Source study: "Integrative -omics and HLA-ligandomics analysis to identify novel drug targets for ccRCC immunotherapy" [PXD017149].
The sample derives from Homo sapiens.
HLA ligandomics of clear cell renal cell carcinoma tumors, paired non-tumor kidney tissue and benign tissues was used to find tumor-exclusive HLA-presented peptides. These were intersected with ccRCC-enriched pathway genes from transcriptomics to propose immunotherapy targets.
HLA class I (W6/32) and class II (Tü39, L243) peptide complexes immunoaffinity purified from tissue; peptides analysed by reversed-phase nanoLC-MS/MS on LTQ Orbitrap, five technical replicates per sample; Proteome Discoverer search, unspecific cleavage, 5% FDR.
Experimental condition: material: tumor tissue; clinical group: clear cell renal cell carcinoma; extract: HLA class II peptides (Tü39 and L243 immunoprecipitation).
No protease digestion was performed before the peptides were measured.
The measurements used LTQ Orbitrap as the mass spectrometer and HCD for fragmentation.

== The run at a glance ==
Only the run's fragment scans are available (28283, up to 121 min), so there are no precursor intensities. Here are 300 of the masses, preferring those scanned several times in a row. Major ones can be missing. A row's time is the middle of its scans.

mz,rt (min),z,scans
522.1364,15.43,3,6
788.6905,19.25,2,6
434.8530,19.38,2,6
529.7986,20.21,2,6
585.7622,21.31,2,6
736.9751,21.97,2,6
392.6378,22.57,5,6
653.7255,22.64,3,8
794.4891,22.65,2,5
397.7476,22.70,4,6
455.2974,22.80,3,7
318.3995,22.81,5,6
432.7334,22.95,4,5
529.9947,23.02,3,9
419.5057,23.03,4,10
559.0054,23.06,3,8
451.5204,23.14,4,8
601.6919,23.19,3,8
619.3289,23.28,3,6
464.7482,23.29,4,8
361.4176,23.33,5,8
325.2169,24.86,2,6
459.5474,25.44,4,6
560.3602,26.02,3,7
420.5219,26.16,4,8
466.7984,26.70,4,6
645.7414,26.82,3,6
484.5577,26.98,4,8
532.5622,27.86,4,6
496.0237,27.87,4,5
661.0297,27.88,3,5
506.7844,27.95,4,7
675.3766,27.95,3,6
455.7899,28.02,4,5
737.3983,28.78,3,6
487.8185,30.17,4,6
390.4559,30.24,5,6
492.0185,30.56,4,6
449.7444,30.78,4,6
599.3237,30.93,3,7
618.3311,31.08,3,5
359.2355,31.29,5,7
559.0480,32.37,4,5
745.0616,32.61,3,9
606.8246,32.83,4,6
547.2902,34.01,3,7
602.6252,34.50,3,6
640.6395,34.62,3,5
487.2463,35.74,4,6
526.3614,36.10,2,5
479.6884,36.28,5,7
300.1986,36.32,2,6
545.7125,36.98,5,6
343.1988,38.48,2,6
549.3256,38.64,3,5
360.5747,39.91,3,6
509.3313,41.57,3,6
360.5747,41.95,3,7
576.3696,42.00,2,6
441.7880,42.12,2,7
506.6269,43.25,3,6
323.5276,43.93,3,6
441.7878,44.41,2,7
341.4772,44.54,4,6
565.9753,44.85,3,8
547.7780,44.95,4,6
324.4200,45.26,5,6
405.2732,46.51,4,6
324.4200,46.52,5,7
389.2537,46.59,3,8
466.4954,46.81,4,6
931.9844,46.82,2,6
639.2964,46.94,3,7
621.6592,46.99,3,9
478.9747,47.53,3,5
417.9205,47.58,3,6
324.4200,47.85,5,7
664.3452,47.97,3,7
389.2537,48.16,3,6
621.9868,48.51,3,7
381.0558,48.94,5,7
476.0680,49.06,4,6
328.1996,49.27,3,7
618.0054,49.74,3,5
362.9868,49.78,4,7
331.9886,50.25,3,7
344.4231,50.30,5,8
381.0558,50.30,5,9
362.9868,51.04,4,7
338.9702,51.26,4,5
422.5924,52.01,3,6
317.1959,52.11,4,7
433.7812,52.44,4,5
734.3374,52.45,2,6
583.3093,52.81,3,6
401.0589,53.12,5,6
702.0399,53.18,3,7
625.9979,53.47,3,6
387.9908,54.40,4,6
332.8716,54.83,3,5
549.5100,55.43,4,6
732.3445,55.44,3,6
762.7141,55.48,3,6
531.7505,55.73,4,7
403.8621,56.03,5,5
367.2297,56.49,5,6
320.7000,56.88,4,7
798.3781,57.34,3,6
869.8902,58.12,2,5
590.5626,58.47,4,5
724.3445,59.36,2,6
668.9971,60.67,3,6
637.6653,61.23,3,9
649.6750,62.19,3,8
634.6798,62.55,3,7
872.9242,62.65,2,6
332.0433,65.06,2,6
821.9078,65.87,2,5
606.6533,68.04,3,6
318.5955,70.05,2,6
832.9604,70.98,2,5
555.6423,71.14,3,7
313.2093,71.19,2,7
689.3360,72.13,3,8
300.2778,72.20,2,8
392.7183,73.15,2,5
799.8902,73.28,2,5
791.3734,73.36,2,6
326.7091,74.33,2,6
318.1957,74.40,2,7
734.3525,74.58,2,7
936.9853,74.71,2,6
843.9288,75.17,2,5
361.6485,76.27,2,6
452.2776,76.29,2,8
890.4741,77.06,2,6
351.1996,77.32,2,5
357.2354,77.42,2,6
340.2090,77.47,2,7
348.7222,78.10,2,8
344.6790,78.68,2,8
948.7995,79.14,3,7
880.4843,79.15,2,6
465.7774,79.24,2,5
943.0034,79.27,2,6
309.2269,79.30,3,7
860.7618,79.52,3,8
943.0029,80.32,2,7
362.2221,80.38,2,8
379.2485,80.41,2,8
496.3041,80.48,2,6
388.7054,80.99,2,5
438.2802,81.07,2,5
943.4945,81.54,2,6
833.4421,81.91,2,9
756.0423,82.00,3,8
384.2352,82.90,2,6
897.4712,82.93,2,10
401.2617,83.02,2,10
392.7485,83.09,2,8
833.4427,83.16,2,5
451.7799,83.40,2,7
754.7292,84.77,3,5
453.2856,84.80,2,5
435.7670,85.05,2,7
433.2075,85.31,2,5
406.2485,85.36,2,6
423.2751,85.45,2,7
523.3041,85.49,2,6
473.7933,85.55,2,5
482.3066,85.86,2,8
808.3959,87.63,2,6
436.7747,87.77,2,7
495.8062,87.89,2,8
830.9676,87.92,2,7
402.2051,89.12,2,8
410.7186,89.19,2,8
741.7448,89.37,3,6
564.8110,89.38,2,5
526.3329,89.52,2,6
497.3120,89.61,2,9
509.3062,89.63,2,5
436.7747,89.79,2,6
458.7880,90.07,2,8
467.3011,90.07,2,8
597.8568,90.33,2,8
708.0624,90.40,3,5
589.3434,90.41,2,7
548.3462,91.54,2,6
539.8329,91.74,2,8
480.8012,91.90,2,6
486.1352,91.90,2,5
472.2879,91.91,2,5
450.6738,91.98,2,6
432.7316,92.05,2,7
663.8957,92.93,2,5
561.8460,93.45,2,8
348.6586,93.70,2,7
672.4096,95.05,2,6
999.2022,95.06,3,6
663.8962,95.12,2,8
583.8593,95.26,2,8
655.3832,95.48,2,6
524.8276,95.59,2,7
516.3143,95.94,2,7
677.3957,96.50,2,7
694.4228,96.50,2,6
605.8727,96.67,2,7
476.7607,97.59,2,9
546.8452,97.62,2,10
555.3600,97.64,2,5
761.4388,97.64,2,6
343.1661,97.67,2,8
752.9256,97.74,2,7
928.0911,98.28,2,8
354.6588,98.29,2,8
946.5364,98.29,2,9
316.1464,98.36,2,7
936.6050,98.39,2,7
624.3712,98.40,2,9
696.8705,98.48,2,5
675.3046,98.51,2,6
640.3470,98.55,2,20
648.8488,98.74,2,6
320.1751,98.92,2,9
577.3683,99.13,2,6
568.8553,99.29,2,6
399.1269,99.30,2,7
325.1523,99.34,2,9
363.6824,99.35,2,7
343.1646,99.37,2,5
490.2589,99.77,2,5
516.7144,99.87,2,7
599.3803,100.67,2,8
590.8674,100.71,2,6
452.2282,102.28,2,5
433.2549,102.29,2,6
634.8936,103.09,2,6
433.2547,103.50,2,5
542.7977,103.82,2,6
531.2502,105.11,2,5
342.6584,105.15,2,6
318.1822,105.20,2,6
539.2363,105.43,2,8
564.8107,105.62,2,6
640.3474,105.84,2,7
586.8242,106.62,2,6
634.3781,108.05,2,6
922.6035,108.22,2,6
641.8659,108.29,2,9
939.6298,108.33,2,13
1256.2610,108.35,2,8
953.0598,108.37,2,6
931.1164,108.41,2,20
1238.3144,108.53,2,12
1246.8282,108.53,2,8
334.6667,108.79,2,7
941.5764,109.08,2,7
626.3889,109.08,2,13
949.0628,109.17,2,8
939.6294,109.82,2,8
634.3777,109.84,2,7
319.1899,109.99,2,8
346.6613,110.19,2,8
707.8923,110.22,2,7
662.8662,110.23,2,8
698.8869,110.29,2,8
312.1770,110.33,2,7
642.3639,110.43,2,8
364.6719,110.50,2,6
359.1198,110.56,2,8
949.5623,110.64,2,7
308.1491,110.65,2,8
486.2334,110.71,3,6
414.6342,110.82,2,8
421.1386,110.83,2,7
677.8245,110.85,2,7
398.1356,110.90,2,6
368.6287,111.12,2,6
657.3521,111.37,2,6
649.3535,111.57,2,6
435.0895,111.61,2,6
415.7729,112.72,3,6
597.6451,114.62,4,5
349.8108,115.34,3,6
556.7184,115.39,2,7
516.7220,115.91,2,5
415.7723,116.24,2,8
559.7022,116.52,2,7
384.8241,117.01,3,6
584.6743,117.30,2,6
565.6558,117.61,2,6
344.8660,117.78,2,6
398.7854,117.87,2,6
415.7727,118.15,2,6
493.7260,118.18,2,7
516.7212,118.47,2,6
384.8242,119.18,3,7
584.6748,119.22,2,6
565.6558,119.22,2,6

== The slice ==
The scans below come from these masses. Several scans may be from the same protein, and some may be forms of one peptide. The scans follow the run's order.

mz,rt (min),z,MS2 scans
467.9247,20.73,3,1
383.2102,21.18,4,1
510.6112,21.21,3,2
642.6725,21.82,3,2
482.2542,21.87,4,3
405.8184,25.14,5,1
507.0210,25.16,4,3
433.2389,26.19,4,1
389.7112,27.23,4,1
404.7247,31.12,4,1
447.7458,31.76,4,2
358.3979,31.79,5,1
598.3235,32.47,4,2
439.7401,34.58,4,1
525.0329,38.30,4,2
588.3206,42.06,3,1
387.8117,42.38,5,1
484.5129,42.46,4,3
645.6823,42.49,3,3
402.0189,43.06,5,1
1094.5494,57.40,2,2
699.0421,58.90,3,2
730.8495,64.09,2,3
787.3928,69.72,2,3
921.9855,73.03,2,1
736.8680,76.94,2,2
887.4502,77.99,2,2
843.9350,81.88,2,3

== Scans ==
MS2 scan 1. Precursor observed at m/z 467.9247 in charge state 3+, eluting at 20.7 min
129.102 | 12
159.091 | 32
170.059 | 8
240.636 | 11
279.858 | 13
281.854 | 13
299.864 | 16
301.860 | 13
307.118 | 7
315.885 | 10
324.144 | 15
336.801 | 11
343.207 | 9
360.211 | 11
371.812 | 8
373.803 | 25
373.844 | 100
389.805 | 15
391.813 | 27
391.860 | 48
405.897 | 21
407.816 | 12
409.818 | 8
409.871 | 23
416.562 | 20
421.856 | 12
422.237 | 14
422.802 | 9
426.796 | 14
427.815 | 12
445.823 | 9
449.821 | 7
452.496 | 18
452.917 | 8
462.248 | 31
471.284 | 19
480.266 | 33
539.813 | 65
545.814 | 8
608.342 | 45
Ranked matches:
#1 WHKRGGSLPARH 90%
Source protein: Basement membrane-specific heparan sulfate proteoglycan core protein (HSPG2, P98160)
Annotation:
imm. W 159.09
y4²⁺ 240.64
b2 324.14
y10³⁺ 360.21
y11³⁺ 405.90
prec-NH3³⁺ 462.25
y4 480.27
y10²⁺ 539.81
b4 608.34

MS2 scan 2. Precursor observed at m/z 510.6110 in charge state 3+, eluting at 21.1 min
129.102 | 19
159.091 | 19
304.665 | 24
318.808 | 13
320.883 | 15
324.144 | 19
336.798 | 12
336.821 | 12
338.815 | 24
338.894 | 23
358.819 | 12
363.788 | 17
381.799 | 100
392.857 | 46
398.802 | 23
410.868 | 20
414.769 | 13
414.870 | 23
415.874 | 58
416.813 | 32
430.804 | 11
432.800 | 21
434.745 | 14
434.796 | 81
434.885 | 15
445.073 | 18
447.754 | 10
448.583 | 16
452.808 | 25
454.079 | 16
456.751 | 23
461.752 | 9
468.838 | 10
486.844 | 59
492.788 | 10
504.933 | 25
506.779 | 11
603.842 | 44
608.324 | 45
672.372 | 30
Compared with scan 1, this peptide measures about 128.06 Da heavier. Shared peaks include scan 1's b2. Shifted by that mass, divided by the ion's charge: scan 1's y4 to 608.32 (y5 here), y4²⁺ to 304.67 (y5²⁺ here), y10²⁺ to 603.84 (y11²⁺ here), y11³⁺ to 448.58 (y12³⁺ here).
Ranked matches:
#1 WHKRGGSLPARHQ 90%
Source protein: Basement membrane-specific heparan sulfate proteoglycan core protein (HSPG2, P98160)
Annotation:
imm. W 159.09
y5²⁺ 304.67
b2 324.14
y12³⁺ 448.58
b8²⁺ 461.75
prec-NH3³⁺ 504.93
y11²⁺ 603.84
y5 608.32
y12²⁺ 672.37

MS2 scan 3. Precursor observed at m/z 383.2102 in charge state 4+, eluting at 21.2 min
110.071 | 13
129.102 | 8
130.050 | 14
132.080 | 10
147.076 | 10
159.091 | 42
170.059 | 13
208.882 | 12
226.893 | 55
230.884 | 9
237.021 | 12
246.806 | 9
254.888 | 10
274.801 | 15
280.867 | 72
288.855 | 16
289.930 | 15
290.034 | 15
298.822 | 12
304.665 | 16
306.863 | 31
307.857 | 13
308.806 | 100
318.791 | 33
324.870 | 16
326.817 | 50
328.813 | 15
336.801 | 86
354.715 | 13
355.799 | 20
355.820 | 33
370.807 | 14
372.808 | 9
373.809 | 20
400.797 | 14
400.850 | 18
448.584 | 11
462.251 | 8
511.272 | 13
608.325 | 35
The same neutral mass as scan 2, in a different charge state and at about the same time. Recurring here: scan 2's y5, y5²⁺ and y12³⁺.
Ranked matches:
#1 WHKRGGSLPARHQ 90%
Source protein: Basement membrane-specific heparan sulfate proteoglycan core protein (HSPG2, P98160)
Annotation:
imm. H 110.07
y1-NH3 130.05
y1 147.08
imm. W 159.09
y5²⁺ 304.67
y12³⁺ 448.58
y4 511.27
y5 608.33

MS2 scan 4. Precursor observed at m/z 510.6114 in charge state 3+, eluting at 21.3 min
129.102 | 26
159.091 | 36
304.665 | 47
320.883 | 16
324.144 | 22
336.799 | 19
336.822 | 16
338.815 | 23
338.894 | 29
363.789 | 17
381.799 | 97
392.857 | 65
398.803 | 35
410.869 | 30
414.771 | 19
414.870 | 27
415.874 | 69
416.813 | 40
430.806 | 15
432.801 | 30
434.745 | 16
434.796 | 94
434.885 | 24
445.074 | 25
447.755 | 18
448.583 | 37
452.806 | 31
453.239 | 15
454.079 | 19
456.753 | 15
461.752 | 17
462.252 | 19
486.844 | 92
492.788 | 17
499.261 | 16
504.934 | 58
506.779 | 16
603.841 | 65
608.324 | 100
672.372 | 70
Same neutral mass as scan 3, at another charge and at about the same time. Recurring here: scan 3's y5, y5²⁺ and y12³⁺.
Ranked matches:
#1 WHKRGGSLPARHQ 90%
Source protein: Basement membrane-specific heparan sulfate proteoglycan core protein (HSPG2, P98160)
Annotation:
imm. W 159.09
y5²⁺ 304.67
b2 324.14
y12³⁺ 448.58
b8-NH3²⁺ 453.24
b8²⁺ 461.75
int(PARH) 462.25
prec-NH3³⁺ 504.93
y11²⁺ 603.84
y5 608.32
y12²⁺ 672.37

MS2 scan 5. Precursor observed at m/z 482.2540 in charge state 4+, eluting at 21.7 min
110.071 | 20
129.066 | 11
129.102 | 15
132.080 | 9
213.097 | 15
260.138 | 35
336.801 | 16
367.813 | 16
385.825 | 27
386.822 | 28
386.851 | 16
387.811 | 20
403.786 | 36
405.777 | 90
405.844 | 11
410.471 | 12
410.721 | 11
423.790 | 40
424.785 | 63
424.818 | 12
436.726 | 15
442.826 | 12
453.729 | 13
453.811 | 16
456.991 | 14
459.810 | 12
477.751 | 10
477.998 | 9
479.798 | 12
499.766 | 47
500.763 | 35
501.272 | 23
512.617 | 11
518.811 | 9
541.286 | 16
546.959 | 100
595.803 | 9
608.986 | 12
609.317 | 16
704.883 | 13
Ranked matches:
#1 TWHKRGGSLPARHQTHG 90%
Source protein: Basement membrane-specific heparan sulfate proteoglycan core protein (HSPG2, P98160)
Annotation:
imm. H 110.07
y2 213.10
a2 260.14
y15⁴⁺ 410.47
y15⁴⁺ M+1 410.72
y16⁴⁺ 456.99
prec-H2O⁴⁺ 477.75
prec-NH3⁴⁺ 478.00
y9-H2O²⁺ 499.77
y14³⁺ 501.27
y15³⁺ 546.96
y16³⁺ 608.99
y16³⁺ M+1 609.32

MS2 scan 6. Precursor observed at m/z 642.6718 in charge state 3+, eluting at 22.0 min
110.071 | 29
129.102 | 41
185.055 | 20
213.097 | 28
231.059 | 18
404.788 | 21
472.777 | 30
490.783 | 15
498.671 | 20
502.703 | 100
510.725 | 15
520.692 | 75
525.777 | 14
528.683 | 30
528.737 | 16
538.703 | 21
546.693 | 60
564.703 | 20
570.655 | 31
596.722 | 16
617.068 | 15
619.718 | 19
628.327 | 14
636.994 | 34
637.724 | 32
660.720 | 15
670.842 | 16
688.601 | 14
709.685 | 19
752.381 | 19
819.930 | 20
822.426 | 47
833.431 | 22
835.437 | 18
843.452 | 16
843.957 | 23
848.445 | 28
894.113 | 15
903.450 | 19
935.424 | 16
Ranked matches:
#1 TWHKRGGSLPARHQTHG 60%
Source protein: Basement membrane-specific heparan sulfate proteoglycan core protein (HSPG2, P98160), if the peptide is right
Annotation:
imm. H 110.07
y2 213.10
prec-NH3³⁺ 636.99
y15²⁺ 819.93
b15-H2O²⁺ 848.45
y8 903.45

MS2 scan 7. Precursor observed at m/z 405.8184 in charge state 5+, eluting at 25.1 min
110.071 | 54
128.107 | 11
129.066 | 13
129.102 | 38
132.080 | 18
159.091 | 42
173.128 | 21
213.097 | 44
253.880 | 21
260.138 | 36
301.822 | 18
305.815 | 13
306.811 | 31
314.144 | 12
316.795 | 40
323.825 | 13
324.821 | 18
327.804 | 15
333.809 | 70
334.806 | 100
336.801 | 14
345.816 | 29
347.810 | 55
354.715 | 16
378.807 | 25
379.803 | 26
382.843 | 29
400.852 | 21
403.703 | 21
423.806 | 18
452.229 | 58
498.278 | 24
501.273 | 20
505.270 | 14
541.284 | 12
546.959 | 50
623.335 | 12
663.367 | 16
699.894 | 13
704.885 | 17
Compared with scan 5, this peptide measures about 99.07 Da heavier. Shared peaks include that scan's y2, y14³⁺ and y15³⁺.
Ranked matches:
#1 VTWHKRGGSLPARHQTHG 90%
Source protein: Basement membrane-specific heparan sulfate proteoglycan core protein (HSPG2, P98160)
Annotation:
imm. H 110.07
imm. W 159.09
a2 173.13
y2 213.10
y8³⁺ 301.82
y3 314.14
y7²⁺ 403.70
y8²⁺ 452.23
y14³⁺ 501.27
b9²⁺ 505.27
y15³⁺ 546.96

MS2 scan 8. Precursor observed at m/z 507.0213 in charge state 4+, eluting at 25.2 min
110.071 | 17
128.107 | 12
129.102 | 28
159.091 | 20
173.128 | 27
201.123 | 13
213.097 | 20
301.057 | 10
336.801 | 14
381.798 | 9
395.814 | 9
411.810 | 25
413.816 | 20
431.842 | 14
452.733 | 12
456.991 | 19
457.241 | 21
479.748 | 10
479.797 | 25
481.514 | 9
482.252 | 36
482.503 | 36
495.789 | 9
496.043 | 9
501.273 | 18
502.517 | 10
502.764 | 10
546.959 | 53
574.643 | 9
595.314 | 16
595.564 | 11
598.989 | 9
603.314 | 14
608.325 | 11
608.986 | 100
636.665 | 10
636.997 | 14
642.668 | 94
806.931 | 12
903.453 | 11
Same neutral mass as scan 7, in a different charge state and at about the same time. Shared peaks include scan 7's y2, y14³⁺ and y15³⁺.
Ranked matches:
#1 VTWHKRGGSLPARHQTHG 90%
Source protein: Basement membrane-specific heparan sulfate proteoglycan core protein (HSPG2, P98160)
Annotation:
imm. H 110.07
imm. W 159.09
a2 173.13
b2 201.12
y2 213.10
y16⁴⁺ 456.99
y16⁴⁺ M+1 457.24
y17⁴⁺ 482.25
y17⁴⁺ M+1 482.50
y14³⁺ 501.27
prec-H2O⁴⁺ 502.52
prec-NH3⁴⁺ 502.76
y15³⁺ 546.96
y16³⁺ 608.99
y17³⁺ 642.67
y8 903.45

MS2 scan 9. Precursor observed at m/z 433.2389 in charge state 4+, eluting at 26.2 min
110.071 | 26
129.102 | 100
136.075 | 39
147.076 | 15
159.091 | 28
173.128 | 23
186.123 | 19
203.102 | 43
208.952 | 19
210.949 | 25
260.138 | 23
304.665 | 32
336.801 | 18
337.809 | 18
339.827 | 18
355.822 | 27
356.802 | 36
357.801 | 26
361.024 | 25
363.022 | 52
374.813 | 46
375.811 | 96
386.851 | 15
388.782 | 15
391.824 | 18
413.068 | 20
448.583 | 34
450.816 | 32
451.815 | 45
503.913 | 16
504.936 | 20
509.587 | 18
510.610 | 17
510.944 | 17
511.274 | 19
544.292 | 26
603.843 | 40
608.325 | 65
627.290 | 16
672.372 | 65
Against scan 4, the neutral mass is about 200.11 Da heavier. Recurring here: scan 4's y5, y5²⁺, y11²⁺, y12²⁺ and y12³⁺.
Ranked matches:
#1 VTWHKRGGSLPARHQ 99%
Source protein: Basement membrane-specific heparan sulfate proteoglycan core protein (HSPG2, P98160)
Annotation:
imm. H 110.07
y1 147.08
imm. W 159.09
a2 173.13
y5²⁺ 304.67
y12³⁺ 448.58
y13³⁺ 510.61
y13³⁺ M+1 510.94
y4 511.27
y14³⁺ 544.29
y11²⁺ 603.84
y5 608.33
y12²⁺ 672.37

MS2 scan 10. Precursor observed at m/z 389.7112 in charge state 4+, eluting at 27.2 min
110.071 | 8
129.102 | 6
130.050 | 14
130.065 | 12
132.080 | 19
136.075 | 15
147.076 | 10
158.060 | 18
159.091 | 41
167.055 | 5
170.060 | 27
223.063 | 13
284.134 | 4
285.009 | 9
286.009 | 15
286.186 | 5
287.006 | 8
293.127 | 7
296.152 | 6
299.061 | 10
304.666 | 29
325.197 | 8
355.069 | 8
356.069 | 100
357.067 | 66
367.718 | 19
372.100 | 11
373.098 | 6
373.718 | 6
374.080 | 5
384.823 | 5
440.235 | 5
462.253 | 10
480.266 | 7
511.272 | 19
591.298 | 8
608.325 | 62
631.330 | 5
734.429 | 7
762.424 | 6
Ranked matches:
#1 WYKRGGSLPARHQ 90%
Source protein: Basement membrane-specific heparan sulfate proteoglycan core protein (HSPG2, P98160)
Annotation:
imm. H 110.07
y1-NH3 130.05
imm. Y 136.08
y1 147.08
imm. W 159.09
y2 284.13
y5-NH3²⁺ 296.15
y5²⁺ 304.67
int(PAR) 325.20
y3 440.24
int(PARH) 462.25
y4 511.27
y5-NH3 591.30
y5 608.33

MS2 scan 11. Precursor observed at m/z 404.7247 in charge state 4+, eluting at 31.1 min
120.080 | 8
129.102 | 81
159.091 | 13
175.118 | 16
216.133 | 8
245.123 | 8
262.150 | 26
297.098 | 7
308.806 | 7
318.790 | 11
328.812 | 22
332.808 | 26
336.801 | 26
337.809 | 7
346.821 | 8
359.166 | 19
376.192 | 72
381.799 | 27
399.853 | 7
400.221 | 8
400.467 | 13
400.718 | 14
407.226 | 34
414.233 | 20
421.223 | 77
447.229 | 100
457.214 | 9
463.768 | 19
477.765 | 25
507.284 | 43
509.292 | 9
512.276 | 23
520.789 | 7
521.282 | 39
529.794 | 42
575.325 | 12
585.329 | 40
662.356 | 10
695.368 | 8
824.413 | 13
Ranked matches:
#1 NRRVWELSKANSR 99%
Source protein: Antithrombin-III (SERPINC1, P01008)
Annotation:
imm. W 159.09
y1 175.12
int(SK) 216.13
y2-NH3 245.12
y2 262.15
y3-NH3 359.17
y3 376.19
prec-H2O⁴⁺ 400.22
prec-NH3⁴⁺ 400.47
prec-NH3⁴⁺ M+1 400.72
b10³⁺ 414.23
b6²⁺ 421.22
y4 447.23
b7²⁺ 477.77
b4-NH3 509.29
b8-H2O²⁺ 512.28
b8²⁺ 521.28
y5 575.33
b9²⁺ 585.33
y6 662.36
b5-NH3 695.37
b6-NH3 824.41

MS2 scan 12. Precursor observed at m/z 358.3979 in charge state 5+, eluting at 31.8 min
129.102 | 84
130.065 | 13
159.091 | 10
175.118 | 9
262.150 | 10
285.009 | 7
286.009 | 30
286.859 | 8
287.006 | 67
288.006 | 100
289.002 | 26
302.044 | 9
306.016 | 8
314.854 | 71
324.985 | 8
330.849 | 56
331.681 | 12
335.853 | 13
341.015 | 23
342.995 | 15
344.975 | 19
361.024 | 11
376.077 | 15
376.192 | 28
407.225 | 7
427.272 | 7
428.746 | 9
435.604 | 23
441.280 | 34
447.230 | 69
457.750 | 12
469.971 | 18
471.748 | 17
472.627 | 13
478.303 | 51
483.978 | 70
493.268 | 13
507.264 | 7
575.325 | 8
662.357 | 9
Relative to scan 11, this peptide measures about 172.08 Da heavier. The peaks in common include scan 11's y1, y2, y3, y4, y5 and y6. Shifted by that mass, divided by the ion's charge: scan 11's b6²⁺ to 507.26 (b8²⁺ here).
Ranked matches:
#1 ATNRRVWELSKANSR 99%
Source protein: Antithrombin-III (SERPINC1, P01008)
Annotation:
imm. W 159.09
y1 175.12
y2 262.15
y6²⁺ 331.68
y3 376.19
y4 447.23
b8²⁺ 507.26
y5 575.33
y6 662.36

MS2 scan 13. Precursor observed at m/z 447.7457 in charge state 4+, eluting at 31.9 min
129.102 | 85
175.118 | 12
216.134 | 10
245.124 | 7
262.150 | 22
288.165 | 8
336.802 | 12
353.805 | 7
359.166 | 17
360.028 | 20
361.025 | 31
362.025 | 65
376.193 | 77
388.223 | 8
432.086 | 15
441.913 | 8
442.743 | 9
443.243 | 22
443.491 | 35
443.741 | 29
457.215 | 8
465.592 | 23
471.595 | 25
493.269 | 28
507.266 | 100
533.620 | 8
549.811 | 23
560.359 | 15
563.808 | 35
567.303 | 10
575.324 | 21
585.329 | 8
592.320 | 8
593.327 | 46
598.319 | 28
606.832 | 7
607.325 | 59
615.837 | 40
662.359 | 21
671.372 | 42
Same neutral mass as scan 12, at another charge and at about the same time. Shared peaks include scan 12's b8²⁺, y1, y2, y3, y5 and y6.
Ranked matches:
#1 ATNRRVWELSKANSR 99%
Source protein: Antithrombin-III (SERPINC1, P01008)
Annotation:
y1 175.12
int(SK) 216.13
y2-NH3 245.12
y2 262.15
y5²⁺ 288.17
y3-NH3 359.17
y3 376.19
y7²⁺ 388.22
b7²⁺ 442.74
prec-NH3⁴⁺ 443.49
y8-H2O²⁺ 443.74
b12³⁺ 471.60
b8²⁺ 507.27
b9²⁺ 563.81
y5 575.32
b10-H2O²⁺ 598.32
b10²⁺ 607.33
y6 662.36
b11²⁺ 671.37

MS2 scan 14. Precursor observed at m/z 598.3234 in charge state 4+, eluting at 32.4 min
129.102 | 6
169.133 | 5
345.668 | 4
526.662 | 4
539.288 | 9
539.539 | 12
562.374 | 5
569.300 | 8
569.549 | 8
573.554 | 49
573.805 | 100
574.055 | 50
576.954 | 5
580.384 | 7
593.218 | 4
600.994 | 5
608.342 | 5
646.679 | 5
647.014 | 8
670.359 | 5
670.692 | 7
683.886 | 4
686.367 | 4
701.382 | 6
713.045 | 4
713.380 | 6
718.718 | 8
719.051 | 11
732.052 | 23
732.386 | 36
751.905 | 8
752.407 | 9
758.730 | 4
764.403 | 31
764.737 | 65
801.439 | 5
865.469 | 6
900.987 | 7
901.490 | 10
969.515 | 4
Ranked matches:
#1 VPGQAHAQVTWHKRGGSLPARH 99%
Source protein: Basement membrane-specific heparan sulfate proteoglycan core protein (HSPG2, P98160)
Annotation:
a2 169.13
y21⁴⁺ 573.55
y21⁴⁺ M+1 573.81
y21⁴⁺ M+2 574.06
y16³⁺ 600.99
y11²⁺ 608.34
y17³⁺ 646.68
y17³⁺ M+1 647.01
y18³⁺ 670.36
y18³⁺ M+1 670.69
y12²⁺ 701.38
y19³⁺ 713.05
y19³⁺ M+1 713.38
y20³⁺ 732.05
y20³⁺ M+1 732.39
y13²⁺ 751.91
y13²⁺ M+1 752.41
y21³⁺ 764.40
y21³⁺ M+1 764.74
y14²⁺ 801.44
y15²⁺ 865.47
y16²⁺ 900.99
y16²⁺ M+1 901.49
y17²⁺ 969.52

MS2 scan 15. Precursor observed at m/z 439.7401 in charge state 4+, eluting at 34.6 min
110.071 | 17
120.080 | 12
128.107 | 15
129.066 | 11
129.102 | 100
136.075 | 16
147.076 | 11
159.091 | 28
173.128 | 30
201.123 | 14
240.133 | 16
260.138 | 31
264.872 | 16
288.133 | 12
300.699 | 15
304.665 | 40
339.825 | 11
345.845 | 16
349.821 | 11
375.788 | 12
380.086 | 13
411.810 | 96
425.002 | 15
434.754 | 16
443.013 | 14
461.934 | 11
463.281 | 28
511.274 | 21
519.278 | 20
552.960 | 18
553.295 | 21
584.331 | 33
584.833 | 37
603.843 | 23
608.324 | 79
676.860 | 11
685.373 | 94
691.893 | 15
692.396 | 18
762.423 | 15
Relative to scan 10, the neutral mass is about 200.12 Da heavier. Shared peaks include scan 10's y1, y4, y5 and y5²⁺.
Ranked matches:
#1 VTWYKRGGSLPARHQ 99%
Source protein: Basement membrane-specific heparan sulfate proteoglycan core protein (HSPG2, P98160)
Annotation:
imm. H 110.07
y1-H2O 129.07
imm. Y 136.08
y1 147.08
imm. W 159.09
a2 173.13
b2 201.12
int(TW-CO) 260.14
int(TW) 288.13
y5²⁺ 304.67
y4 511.27
y13³⁺ 519.28
y14³⁺ 552.96
y14³⁺ M+1 553.30
y11²⁺ 603.84
y5 608.32
y12-NH3²⁺ 676.86
y12²⁺ 685.37

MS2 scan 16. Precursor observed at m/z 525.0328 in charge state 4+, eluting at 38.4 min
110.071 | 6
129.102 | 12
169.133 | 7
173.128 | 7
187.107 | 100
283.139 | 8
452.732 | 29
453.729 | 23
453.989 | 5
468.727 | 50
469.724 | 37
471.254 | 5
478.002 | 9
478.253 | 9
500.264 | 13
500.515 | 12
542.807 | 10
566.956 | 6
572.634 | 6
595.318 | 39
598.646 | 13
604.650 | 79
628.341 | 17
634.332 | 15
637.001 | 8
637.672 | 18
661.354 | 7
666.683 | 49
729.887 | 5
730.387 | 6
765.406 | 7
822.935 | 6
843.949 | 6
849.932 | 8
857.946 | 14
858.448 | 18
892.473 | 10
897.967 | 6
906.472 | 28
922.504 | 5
Against scan 14, this peptide measures about 293.16 Da lighter. Shifted by that mass, divided by the ion's charge: that scan's y17²⁺ to 822.94 (y15²⁺ here), y18³⁺ to 572.63 (y16³⁺ here), y20³⁺ to 634.33 (y18³⁺ here), y21³⁺ to 666.68 (y19³⁺ here), y21⁴⁺ to 500.26 (y19⁴⁺ here).
Ranked matches:
#1 VPGQAHAQVTWHKRGGSLPA 90%
Source protein: Basement membrane-specific heparan sulfate proteoglycan core protein (HSPG2, P98160)
Annotation:
imm. H 110.07
a2 169.13
y2 187.11
int(PGQ) 283.14
y19⁴⁺ 500.26
y19⁴⁺ M+1 500.52
y16³⁺ 572.63
y18³⁺ 634.33
b18³⁺ 637.67
y19³⁺ 666.68
y15²⁺ 822.94
y16-NH3²⁺ 849.93
y16²⁺ 858.45

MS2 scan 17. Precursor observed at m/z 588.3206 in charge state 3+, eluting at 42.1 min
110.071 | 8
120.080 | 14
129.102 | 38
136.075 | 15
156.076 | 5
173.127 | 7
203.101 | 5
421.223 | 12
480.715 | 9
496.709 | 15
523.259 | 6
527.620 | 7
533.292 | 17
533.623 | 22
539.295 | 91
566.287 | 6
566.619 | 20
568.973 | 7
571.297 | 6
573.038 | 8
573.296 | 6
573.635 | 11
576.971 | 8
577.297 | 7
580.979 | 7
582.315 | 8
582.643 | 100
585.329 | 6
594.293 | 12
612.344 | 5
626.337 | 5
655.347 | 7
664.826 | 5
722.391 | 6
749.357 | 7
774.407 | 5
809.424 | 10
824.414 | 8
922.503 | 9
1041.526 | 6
Relative to scan 11, this peptide measures about 147.07 Da heavier. Shared peaks include that scan's b6²⁺ and b9²⁺. Shifted by that mass: that scan's y3 to 523.26 (y4 here), y4 to 594.29 (y5 here), y5 to 722.39 (y6 here), y6 to 809.42 (y7 here).
Ranked matches:
#1 NRRVWELSKANSRF 90%
Source protein: Antithrombin-III (SERPINC1, P01008)
Annotation:
imm. F 120.08
b6²⁺ 421.22
y4 523.26
int(RVWE) 571.30
prec-H2O³⁺ 582.32
prec-NH3³⁺ 582.64
b9²⁺ 585.33
y5 594.29
y6 722.39
y7 809.42
b6-NH3 824.41
y8 922.50

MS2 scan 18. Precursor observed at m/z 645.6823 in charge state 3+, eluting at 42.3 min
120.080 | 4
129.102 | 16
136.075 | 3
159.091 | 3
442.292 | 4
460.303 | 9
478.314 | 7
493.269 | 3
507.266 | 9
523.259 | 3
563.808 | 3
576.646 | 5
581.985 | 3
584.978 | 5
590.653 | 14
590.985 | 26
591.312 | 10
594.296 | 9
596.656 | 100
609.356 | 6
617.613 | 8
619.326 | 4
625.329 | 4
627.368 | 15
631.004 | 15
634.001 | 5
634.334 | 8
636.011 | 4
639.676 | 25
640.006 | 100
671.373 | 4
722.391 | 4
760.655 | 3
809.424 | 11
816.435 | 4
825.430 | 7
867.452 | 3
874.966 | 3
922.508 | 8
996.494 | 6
Against scan 13, this peptide measures about 147.07 Da heavier. Recurring here: that scan's b8²⁺, b9²⁺ and b11²⁺. Moved by the same mass: scan 13's y3 to 523.26 (y4 here), y5 to 722.39 (y6 here), y6 to 809.42 (y7 here).
Ranked matches:
#1 ATNRRVWELSKANSRF 90%
Source protein: Antithrombin-III (SERPINC1, P01008)
Annotation:
imm. F 120.08
imm. W 159.09
b8²⁺ 507.27
y4 523.26
b9²⁺ 563.81
y5 594.30
y10²⁺ 619.33
prec-H2O³⁺ 639.68
prec-NH3³⁺ 640.01
b11²⁺ 671.37
y6 722.39
y7 809.42
y13-NH3²⁺ 816.44
b7-NH3 867.45
y8 922.51
b8-NH3 996.49

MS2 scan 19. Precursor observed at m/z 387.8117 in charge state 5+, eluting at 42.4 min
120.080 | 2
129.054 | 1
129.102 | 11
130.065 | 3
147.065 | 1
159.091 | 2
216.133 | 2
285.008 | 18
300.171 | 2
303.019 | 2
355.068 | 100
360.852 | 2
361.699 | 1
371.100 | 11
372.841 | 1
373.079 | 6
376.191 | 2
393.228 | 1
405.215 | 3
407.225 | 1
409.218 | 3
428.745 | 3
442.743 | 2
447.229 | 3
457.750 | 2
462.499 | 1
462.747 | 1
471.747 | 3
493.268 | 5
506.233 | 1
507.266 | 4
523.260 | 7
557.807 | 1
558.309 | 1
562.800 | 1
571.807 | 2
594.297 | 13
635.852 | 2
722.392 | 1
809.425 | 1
Same neutral mass as scan 18, at another charge and at about the same time. Shared peaks include scan 18's b8²⁺, y4, y5, y6 and y7.
Ranked matches:
#1 ATNRRVWELSKANSRF 99%
Source protein: Antithrombin-III (SERPINC1, P01008)
Annotation:
imm. F 120.08
imm. W 159.09
b5²⁺ 300.17
y6²⁺ 361.70
y7²⁺ 405.22
y3 409.22
b7²⁺ 442.74
y4-NH3 506.23
b8²⁺ 507.27
y4 523.26
y5 594.30
y6 722.39
y7 809.43

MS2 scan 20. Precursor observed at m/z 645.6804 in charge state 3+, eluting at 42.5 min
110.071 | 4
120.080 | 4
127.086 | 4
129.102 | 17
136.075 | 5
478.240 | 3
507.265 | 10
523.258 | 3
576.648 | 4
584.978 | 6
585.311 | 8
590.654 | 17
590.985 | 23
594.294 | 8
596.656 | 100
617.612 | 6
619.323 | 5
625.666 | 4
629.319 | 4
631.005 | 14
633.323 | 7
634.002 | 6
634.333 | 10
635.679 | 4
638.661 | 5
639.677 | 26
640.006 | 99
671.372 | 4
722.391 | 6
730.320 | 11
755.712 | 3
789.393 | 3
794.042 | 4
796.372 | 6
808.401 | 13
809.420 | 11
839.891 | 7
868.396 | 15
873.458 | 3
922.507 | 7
The same neutral mass as scan 19, at another charge and at about the same time. The peaks in common include that scan's b8²⁺, y4, y5, y6 and y7.
Ranked matches:
#1 ATNRRVWELSKANSRF 90%
Source protein: Antithrombin-III (SERPINC1, P01008)
Annotation:
imm. F 120.08
b8²⁺ 507.27
y4 523.26
y5 594.29
y10²⁺ 619.32
prec-H2O³⁺ 639.68
prec-NH3³⁺ 640.01
b11²⁺ 671.37
y6 722.39
y7 809.42
y14-NH3²⁺ 873.46
y8 922.51

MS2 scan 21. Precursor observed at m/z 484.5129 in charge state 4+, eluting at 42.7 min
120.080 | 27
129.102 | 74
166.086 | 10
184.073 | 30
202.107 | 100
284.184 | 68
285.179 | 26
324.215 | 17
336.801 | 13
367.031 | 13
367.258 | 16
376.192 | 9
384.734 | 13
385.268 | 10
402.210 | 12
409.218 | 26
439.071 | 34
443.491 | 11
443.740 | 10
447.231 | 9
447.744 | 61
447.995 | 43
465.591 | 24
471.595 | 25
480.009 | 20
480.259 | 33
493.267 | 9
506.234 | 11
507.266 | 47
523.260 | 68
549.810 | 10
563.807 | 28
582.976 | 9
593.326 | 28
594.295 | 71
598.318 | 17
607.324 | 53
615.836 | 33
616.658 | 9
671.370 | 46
Same neutral mass as scan 19, at another charge and at about the same time. Recurring here: scan 19's b8²⁺, y3, y4 and y5.
Ranked matches:
#1 ATNRRVWELSKANSRF 90%
Source protein: Antithrombin-III (SERPINC1, P01008)
Annotation:
imm. F 120.08
y1 166.09
y3 409.22
b12³⁺ 471.60
prec-H2O⁴⁺ 480.01
prec-NH3⁴⁺ 480.26
y4-NH3 506.23
b8²⁺ 507.27
y4 523.26
b9²⁺ 563.81
y5 594.30
b10-H2O²⁺ 598.32
b10²⁺ 607.32
b11²⁺ 671.37

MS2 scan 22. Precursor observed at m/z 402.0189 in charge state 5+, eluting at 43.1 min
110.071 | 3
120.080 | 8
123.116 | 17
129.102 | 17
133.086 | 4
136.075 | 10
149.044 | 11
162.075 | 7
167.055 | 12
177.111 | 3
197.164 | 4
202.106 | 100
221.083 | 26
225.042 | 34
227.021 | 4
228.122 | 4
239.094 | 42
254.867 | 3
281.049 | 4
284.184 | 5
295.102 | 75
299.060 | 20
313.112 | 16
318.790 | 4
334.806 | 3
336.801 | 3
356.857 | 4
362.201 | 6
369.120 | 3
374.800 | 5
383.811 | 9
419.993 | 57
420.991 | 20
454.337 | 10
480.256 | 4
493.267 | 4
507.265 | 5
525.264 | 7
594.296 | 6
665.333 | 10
Relative to scan 18, the neutral mass is about 71.03 Da heavier. Shared peaks include that scan's b8²⁺. Shifted by that mass: that scan's y4 to 594.30 (y5 here), y5 to 665.33 (y6 here).
Ranked matches:
#1 ATNRRVWELSKANSRFA 90%
Source protein: Antithrombin-III (SERPINC1, P01008)
Annotation:
imm. F 120.08
y4 480.26
b8²⁺ 507.27
y5 594.30
y6 665.33

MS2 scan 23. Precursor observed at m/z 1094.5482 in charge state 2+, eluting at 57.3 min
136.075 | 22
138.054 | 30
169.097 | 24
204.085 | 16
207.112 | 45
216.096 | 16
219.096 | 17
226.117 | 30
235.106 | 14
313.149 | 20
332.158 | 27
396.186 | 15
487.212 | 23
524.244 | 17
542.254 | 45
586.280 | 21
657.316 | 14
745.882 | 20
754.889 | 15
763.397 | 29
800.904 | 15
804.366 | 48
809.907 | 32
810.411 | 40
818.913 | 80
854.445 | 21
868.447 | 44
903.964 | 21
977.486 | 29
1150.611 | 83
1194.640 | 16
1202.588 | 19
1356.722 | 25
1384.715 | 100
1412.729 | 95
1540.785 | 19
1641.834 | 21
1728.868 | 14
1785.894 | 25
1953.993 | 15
Ranked matches:
#1 AYPAGSTQPIRIEPSSSQVAE 99%
Source protein: Basement membrane-specific heparan sulfate proteoglycan core protein (HSPG2, P98160)
Annotation:
imm. Y 136.08
int(PA) 169.10
a2 207.11
int(SQ) 216.10
y2 219.10
int(QP) 226.12
b2 235.11
int(PAGS) 313.15
b3 332.16
int(PSSSQ) 487.21
int(PAGSTQ) 542.25
int(PSSSQV) 586.28
y8 804.37
y19²⁺ 977.49
y11 1202.59
a13 1356.72
b13 1384.72
y13 1412.73
y14 1540.79
y15 1641.83
y16 1728.87
y17 1785.89
y19 1953.99

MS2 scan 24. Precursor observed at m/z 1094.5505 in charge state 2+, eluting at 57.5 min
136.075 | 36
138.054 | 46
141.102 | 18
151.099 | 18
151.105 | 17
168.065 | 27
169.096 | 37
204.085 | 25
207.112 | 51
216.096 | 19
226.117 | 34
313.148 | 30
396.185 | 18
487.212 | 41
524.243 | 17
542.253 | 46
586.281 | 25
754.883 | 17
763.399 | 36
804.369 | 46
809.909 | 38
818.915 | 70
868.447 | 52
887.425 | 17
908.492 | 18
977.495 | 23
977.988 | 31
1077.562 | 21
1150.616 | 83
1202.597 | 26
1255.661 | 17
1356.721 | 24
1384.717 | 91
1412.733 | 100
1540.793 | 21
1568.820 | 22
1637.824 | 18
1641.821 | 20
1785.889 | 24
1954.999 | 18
The same precursor as scan 23 and at about the same time. Shared peaks include that scan's b13, y8, y11, y13, y14, y17 and y19²⁺.
Ranked matches:
#1 AYPAGSTQPIRIEPSSSQVAE 90%
Source protein: Basement membrane-specific heparan sulfate proteoglycan core protein (HSPG2, P98160)
Annotation:
imm. Y 136.08
a2 207.11
int(AGS) 216.10
int(PAG) 226.12
int(PAGS) 313.15
int(PSSSQ) 487.21
int(PAGSTQ) 542.25
int(PSSSQV) 586.28
y8 804.37
y19²⁺ 977.50
y11 1202.60
a13 1356.72
b13 1384.72
y13 1412.73
y14 1540.79
b16-H2O 1637.82
y17 1785.89

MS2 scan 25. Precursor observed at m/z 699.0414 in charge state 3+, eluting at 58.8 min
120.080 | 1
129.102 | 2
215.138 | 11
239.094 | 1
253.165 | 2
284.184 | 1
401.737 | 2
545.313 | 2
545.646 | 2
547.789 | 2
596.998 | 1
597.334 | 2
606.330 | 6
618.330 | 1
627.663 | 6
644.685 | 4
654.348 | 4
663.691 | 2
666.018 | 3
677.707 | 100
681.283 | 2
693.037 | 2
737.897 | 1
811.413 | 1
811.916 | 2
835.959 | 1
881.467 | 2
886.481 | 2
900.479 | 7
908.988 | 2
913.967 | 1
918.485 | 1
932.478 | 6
Ranked matches:
#1 LRYNVRYELARGM(+15.99)LEPV 60%
Source protein: Basement membrane-specific heparan sulfate proteoglycan core protein (HSPG2, P98160), if the peptide is right
Annotation:
y2 215.14
b2-NH3 253.17
b6²⁺ 401.74
b8²⁺ 547.79
prec-CH4SO³⁺ 677.71
prec-H2O³⁺ 693.04
b12-NH3²⁺ 737.90
b13-NH3²⁺ 811.41
b13-NH3²⁺ M+1 811.92
b15-NH3²⁺ 932.48

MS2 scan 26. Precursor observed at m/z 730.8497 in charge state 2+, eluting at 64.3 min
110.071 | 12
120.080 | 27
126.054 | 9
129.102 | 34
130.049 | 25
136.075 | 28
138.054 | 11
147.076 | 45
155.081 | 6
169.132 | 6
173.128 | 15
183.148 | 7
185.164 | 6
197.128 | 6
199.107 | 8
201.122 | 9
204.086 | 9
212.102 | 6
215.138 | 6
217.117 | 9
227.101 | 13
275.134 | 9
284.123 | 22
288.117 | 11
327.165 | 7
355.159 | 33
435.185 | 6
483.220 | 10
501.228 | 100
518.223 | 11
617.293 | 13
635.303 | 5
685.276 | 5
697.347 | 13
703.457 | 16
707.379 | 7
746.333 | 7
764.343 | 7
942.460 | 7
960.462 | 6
Ranked matches:
#1 TGEFTVEPVPEGAQ 99%
Source protein: Basement membrane-specific heparan sulfate proteoglycan core protein (HSPG2, P98160)
Annotation:
imm. F 120.08
y1-NH3 130.05
y1 147.08
int(PV-CO) 169.13
int(TV-CO) 173.13
int(PV) 197.13
int(EP-CO) 199.11
int(TV) 201.12
int(EP) 227.10
y3 275.13
int(PEG) 284.12
b3 288.12
int(PEGA) 355.16
b4 435.19
y5-H2O 483.22
y5 501.23
b5-H2O 518.22
b6-H2O 617.29
b6 635.30
y7 697.35
b7-H2O 746.33
b7 764.34
b9-H2O 942.46
b9 960.46

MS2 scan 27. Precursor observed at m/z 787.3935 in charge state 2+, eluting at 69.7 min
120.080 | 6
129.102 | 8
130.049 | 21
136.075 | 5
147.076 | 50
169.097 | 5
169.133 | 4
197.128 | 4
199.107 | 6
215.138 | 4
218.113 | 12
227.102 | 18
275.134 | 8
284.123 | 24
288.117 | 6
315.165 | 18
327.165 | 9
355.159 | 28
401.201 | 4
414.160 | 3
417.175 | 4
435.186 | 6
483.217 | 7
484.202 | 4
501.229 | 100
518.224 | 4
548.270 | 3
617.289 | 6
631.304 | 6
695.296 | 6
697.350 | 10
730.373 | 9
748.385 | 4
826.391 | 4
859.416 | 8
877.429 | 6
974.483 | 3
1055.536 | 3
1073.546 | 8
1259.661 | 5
Relative to scan 26, the neutral mass is about 113.09 Da heavier. Shared peaks include that scan's y1, y3, y5 and y7. Shifted by that mass: that scan's b3 to 401.20 (b4 here), b4 to 548.27 (b5 here), b6 to 748.39 (b7 here), b7 to 877.43 (b8 here), b9 to 1073.55 (b10 here).
Ranked matches:
#1 LTGEFTVEPVPEGAQ 99%
Source protein: Basement membrane-specific heparan sulfate proteoglycan core protein (HSPG2, P98160)
Annotation:
imm. F 120.08
y1-NH3 130.05
y1 147.08
b2-H2O 197.13
int(EP-CO) 199.11
b2 215.14
y2 218.11
int(EP) 227.10
y3 275.13
int(PEG) 284.12
int(TGE) 288.12
int(PEGA) 355.16
b4 401.20
int(TGEF) 435.19
y5-H2O 483.22
y5-NH3 484.20
y5 501.23
b5 548.27
b6-H2O 631.30
y7 697.35
b7-H2O 730.37
b7 748.39
y8 826.39
b8-H2O 859.42
b8 877.43
b9 974.48
b10-H2O 1055.54
b10 1073.55

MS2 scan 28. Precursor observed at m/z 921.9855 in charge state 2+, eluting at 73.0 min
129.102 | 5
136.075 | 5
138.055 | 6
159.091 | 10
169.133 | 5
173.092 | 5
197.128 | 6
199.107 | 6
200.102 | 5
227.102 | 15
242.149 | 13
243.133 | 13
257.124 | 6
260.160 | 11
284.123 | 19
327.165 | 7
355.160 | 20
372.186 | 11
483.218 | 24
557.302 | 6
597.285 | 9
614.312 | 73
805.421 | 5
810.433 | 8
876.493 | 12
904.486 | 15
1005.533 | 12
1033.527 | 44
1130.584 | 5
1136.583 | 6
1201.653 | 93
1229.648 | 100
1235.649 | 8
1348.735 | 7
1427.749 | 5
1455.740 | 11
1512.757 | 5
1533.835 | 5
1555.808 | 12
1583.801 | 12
Ranked matches:
#1 RLTGEFTVEPVPEGAQL 99%
Source protein: Basement membrane-specific heparan sulfate proteoglycan core protein (HSPG2, P98160)
Annotation:
int(PV-CO) 169.13
int(PV) 197.13
int(EP-CO) 199.11
int(AQ) 200.10
int(EP) 227.10
y2-H2O 242.15
y2-NH3 243.13
int(GAQ) 257.12
y2 260.16
int(PEG) 284.12
int(PEGA) 355.16
int(PEGAQ) 483.22
b5 557.30
y6-NH3 597.29
y6 614.31
b7 805.42
y8 810.43
a8 876.49
b8 904.49
a9 1005.53
b9 1033.53
b10 1130.58
a11 1201.65
b11 1229.65
a13 1427.75
b13 1455.74
b14 1512.76
a15 1555.81
b15 1583.80

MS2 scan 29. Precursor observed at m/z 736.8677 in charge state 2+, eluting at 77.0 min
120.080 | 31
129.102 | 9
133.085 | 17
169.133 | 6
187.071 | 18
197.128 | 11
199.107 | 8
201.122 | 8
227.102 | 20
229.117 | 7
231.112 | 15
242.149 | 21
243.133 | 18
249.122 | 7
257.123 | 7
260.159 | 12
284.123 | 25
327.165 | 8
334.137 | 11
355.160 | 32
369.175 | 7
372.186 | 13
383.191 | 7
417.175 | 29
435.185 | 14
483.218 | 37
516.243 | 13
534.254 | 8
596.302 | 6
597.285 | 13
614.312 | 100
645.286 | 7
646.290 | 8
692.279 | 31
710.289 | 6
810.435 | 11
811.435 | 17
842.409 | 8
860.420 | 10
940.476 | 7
Against scan 28, the neutral mass is about 370.24 Da lighter. Recurring here: that scan's y2, y6 and y8. Moved by the same mass: scan 28's b5 to 187.07 (b2 here), b7 to 435.19 (b4 here), b8 to 534.25 (b5 here).
Ranked matches:
#1 GEFTVEPVPEGAQL 99%
Source protein: Basement membrane-specific heparan sulfate proteoglycan core protein (HSPG2, P98160)
Annotation:
imm. F 120.08
int(PV-CO) 169.13
b2 187.07
int(PV) 197.13
int(EP-CO) 199.11
int(TV) 201.12
int(EP) 227.10
int(VE) 229.12
int(FT-H2O) 231.11
y2-H2O 242.15
y2-NH3 243.13
int(FT) 249.12
int(GAQ) 257.12
y2 260.16
int(PEG) 284.12
b3 334.14
int(PEGA) 355.16
int(VPEG) 383.19
b4-H2O 417.18
b4 435.19
int(PEGAQ) 483.22
b5-H2O 516.24
b5 534.25
y6-H2O 596.30
y6-NH3 597.29
y6 614.31
b6-H2O 645.29
y8 810.44

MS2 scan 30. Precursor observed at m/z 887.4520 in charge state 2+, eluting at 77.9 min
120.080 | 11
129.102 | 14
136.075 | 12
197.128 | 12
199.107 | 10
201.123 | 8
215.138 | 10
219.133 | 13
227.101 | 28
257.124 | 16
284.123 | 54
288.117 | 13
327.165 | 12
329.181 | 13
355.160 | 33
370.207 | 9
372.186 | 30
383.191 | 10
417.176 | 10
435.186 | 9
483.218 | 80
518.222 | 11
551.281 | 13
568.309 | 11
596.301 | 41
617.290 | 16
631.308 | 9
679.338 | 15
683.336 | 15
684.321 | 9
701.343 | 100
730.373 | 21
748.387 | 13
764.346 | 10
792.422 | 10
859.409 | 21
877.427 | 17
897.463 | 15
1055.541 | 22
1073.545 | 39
Against scan 27, the neutral mass is about 200.12 Da heavier. Recurring here: scan 27's b2, b7, b8 and b10. Moved by the same mass: that scan's y5 to 701.34 (y7 here), y7 to 897.46 (y9 here).
Ranked matches:
#1 LTGEFTVEPVPEGAQLS 90%
Source protein: Basement membrane-specific heparan sulfate proteoglycan core protein (HSPG2, P98160)
Annotation:
imm. F 120.08
b2-H2O 197.13
int(EP-CO) 199.11
y2-H2O 201.12
b2 215.14
y2 219.13
int(EP) 227.10
int(GAQ) 257.12
int(PEG) 284.12
int(TGE) 288.12
y3-H2O 329.18
int(PEGA) 355.16
int(GAQL) 370.21
b4-H2O 383.19
int(TGEF) 435.19
int(PEGAQ) 483.22
int(PVPEGA) 551.28
int(PEGAQL) 596.30
b6-H2O 631.31
y7-H2O 683.34
y7-NH3 684.32
y7 701.34
b7-H2O 730.37
b7 748.39
b8-H2O 859.41
b8 877.43
y9 897.46
b10-H2O 1055.54
b10 1073.55

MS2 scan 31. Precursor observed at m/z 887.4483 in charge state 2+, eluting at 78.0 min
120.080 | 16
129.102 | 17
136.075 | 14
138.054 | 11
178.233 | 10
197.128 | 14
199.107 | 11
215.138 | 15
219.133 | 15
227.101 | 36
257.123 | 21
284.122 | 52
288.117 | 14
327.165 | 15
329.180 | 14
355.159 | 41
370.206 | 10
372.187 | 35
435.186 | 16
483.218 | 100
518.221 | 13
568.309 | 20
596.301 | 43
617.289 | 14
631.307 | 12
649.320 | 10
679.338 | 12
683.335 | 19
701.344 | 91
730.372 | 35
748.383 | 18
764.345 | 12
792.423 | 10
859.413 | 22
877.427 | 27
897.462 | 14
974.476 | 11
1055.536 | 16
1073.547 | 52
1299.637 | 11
Same precursor as scan 30 and at about the same time. The peaks in common include that scan's b2, b7, b8, b10, y2, y7 and y9.
Ranked matches:
#1 LTGEFTVEPVPEGAQLS 99%
Source protein: Basement membrane-specific heparan sulfate proteoglycan core protein (HSPG2, P98160)
Annotation:
imm. F 120.08
b2-H2O 197.13
int(EP-CO) 199.11
b2 215.14
y2 219.13
int(EP) 227.10
int(GAQ) 257.12
int(PEG) 284.12
int(TGE) 288.12
y3-H2O 329.18
int(PEGA) 355.16
int(GAQL) 370.21
int(TGEF) 435.19
int(PEGAQ) 483.22
int(PEGAQL) 596.30
b6-H2O 631.31
b6 649.32
y7-H2O 683.34
y7 701.34
b7-H2O 730.37
b7 748.38
b8-H2O 859.41
b8 877.43
y9 897.46
b9 974.48
b10-H2O 1055.54
b10 1073.55
b12 1299.64

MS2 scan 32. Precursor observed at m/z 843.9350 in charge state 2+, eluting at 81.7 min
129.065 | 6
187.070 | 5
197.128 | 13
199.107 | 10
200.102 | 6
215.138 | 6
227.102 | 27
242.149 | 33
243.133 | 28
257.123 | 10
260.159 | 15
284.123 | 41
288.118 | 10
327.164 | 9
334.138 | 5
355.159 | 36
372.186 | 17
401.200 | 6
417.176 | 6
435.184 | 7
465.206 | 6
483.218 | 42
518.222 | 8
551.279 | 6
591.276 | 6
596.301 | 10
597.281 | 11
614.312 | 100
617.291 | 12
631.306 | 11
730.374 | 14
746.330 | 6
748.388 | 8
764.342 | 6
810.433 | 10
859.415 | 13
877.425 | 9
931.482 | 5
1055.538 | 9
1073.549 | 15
Against scan 31, this peptide measures about 87.03 Da lighter. The peaks in common include that scan's b2, b7, b8 and b10. Moved by the same mass: scan 31's y7 to 614.31 (y6 here), y9 to 810.43 (y8 here).
Ranked matches:
#1 LTGEFTVEPVPEGAQL 90%
Source protein: Basement membrane-specific heparan sulfate proteoglycan core protein (HSPG2, P98160)
Annotation:
int(GA) 129.07
int(GE) 187.07
b2-H2O 197.13
int(EP-CO) 199.11
int(AQ) 200.10
b2 215.14
int(EP) 227.10
y2-H2O 242.15
y2-NH3 243.13
int(GAQ) 257.12
y2 260.16
int(PEG) 284.12
int(TGE) 288.12
int(GEF) 334.14
int(PEGA) 355.16
b4 401.20
int(TGEF) 435.18
int(PEGAQ) 483.22
int(PVPEGA) 551.28
y6-H2O 596.30
y6-NH3 597.28
y6 614.31
b6-H2O 631.31
b7-H2O 730.37
b7 748.39
y8 810.43
b8-H2O 859.42
b8 877.43
b10-H2O 1055.54
b10 1073.55

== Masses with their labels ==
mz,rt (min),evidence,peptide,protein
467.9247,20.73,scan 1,WHKRGGSLPARH,HSPG2
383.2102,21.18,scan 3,WHKRGGSLPARHQ,HSPG2
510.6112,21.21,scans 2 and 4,WHKRGGSLPARHQ,HSPG2
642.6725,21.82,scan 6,TWHKRGGSLPARHQTHG (uncertain),"HSPG2, if the peptide is right"
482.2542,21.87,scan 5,TWHKRGGSLPARHQTHG,HSPG2
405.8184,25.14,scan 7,VTWHKRGGSLPARHQTHG,HSPG2
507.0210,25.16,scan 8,VTWHKRGGSLPARHQTHG,HSPG2
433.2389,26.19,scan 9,VTWHKRGGSLPARHQ,HSPG2
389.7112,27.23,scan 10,WYKRGGSLPARHQ,HSPG2
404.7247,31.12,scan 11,NRRVWELSKANSR,SERPINC1
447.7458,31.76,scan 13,ATNRRVWELSKANSR,SERPINC1
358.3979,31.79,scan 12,ATNRRVWELSKANSR,SERPINC1
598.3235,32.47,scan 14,VPGQAHAQVTWHKRGGSLPARH,HSPG2
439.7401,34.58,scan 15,VTWYKRGGSLPARHQ,HSPG2
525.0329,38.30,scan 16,VPGQAHAQVTWHKRGGSLPA,HSPG2
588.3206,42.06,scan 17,NRRVWELSKANSRF,SERPINC1
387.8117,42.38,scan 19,ATNRRVWELSKANSRF,SERPINC1
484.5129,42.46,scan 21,ATNRRVWELSKANSRF,SERPINC1
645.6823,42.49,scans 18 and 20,ATNRRVWELSKANSRF,SERPINC1
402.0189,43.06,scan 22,ATNRRVWELSKANSRFA,SERPINC1
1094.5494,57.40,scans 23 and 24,AYPAGSTQPIRIEPSSSQVAE,HSPG2
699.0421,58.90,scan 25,LRYNVRYELARGM(+15.99)LEPV (uncertain),"HSPG2, if the peptide is right"
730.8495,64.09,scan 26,TGEFTVEPVPEGAQ,HSPG2
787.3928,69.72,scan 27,LTGEFTVEPVPEGAQ,HSPG2
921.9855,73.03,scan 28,RLTGEFTVEPVPEGAQL,HSPG2
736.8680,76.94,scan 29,GEFTVEPVPEGAQL,HSPG2
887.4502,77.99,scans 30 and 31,LTGEFTVEPVPEGAQLS,HSPG2
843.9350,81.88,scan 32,LTGEFTVEPVPEGAQL,HSPG2

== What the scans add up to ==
- Scans 1, 2, 3, 4, 5, 7, 8, 9, 10, 14, 15, 16, 23, 24, 26, 27, 28, 29, 30, 31 and 32: 16 peptides of Basement membrane-specific heparan sulfate proteoglycan core protein (HSPG2, P98160). These scans cover residues 1366-1383, 2175-2200, 2276-2290 and 2334-2354 of its 4391 residues. Scans 6 and 25 may belong here too.
- Scans 11, 12, 13, 17, 18, 19, 20, 21 and 22: 5 peptides of Antithrombin-III (SERPINC1, P01008). These scans cover residues 75-91 of its 464 residues.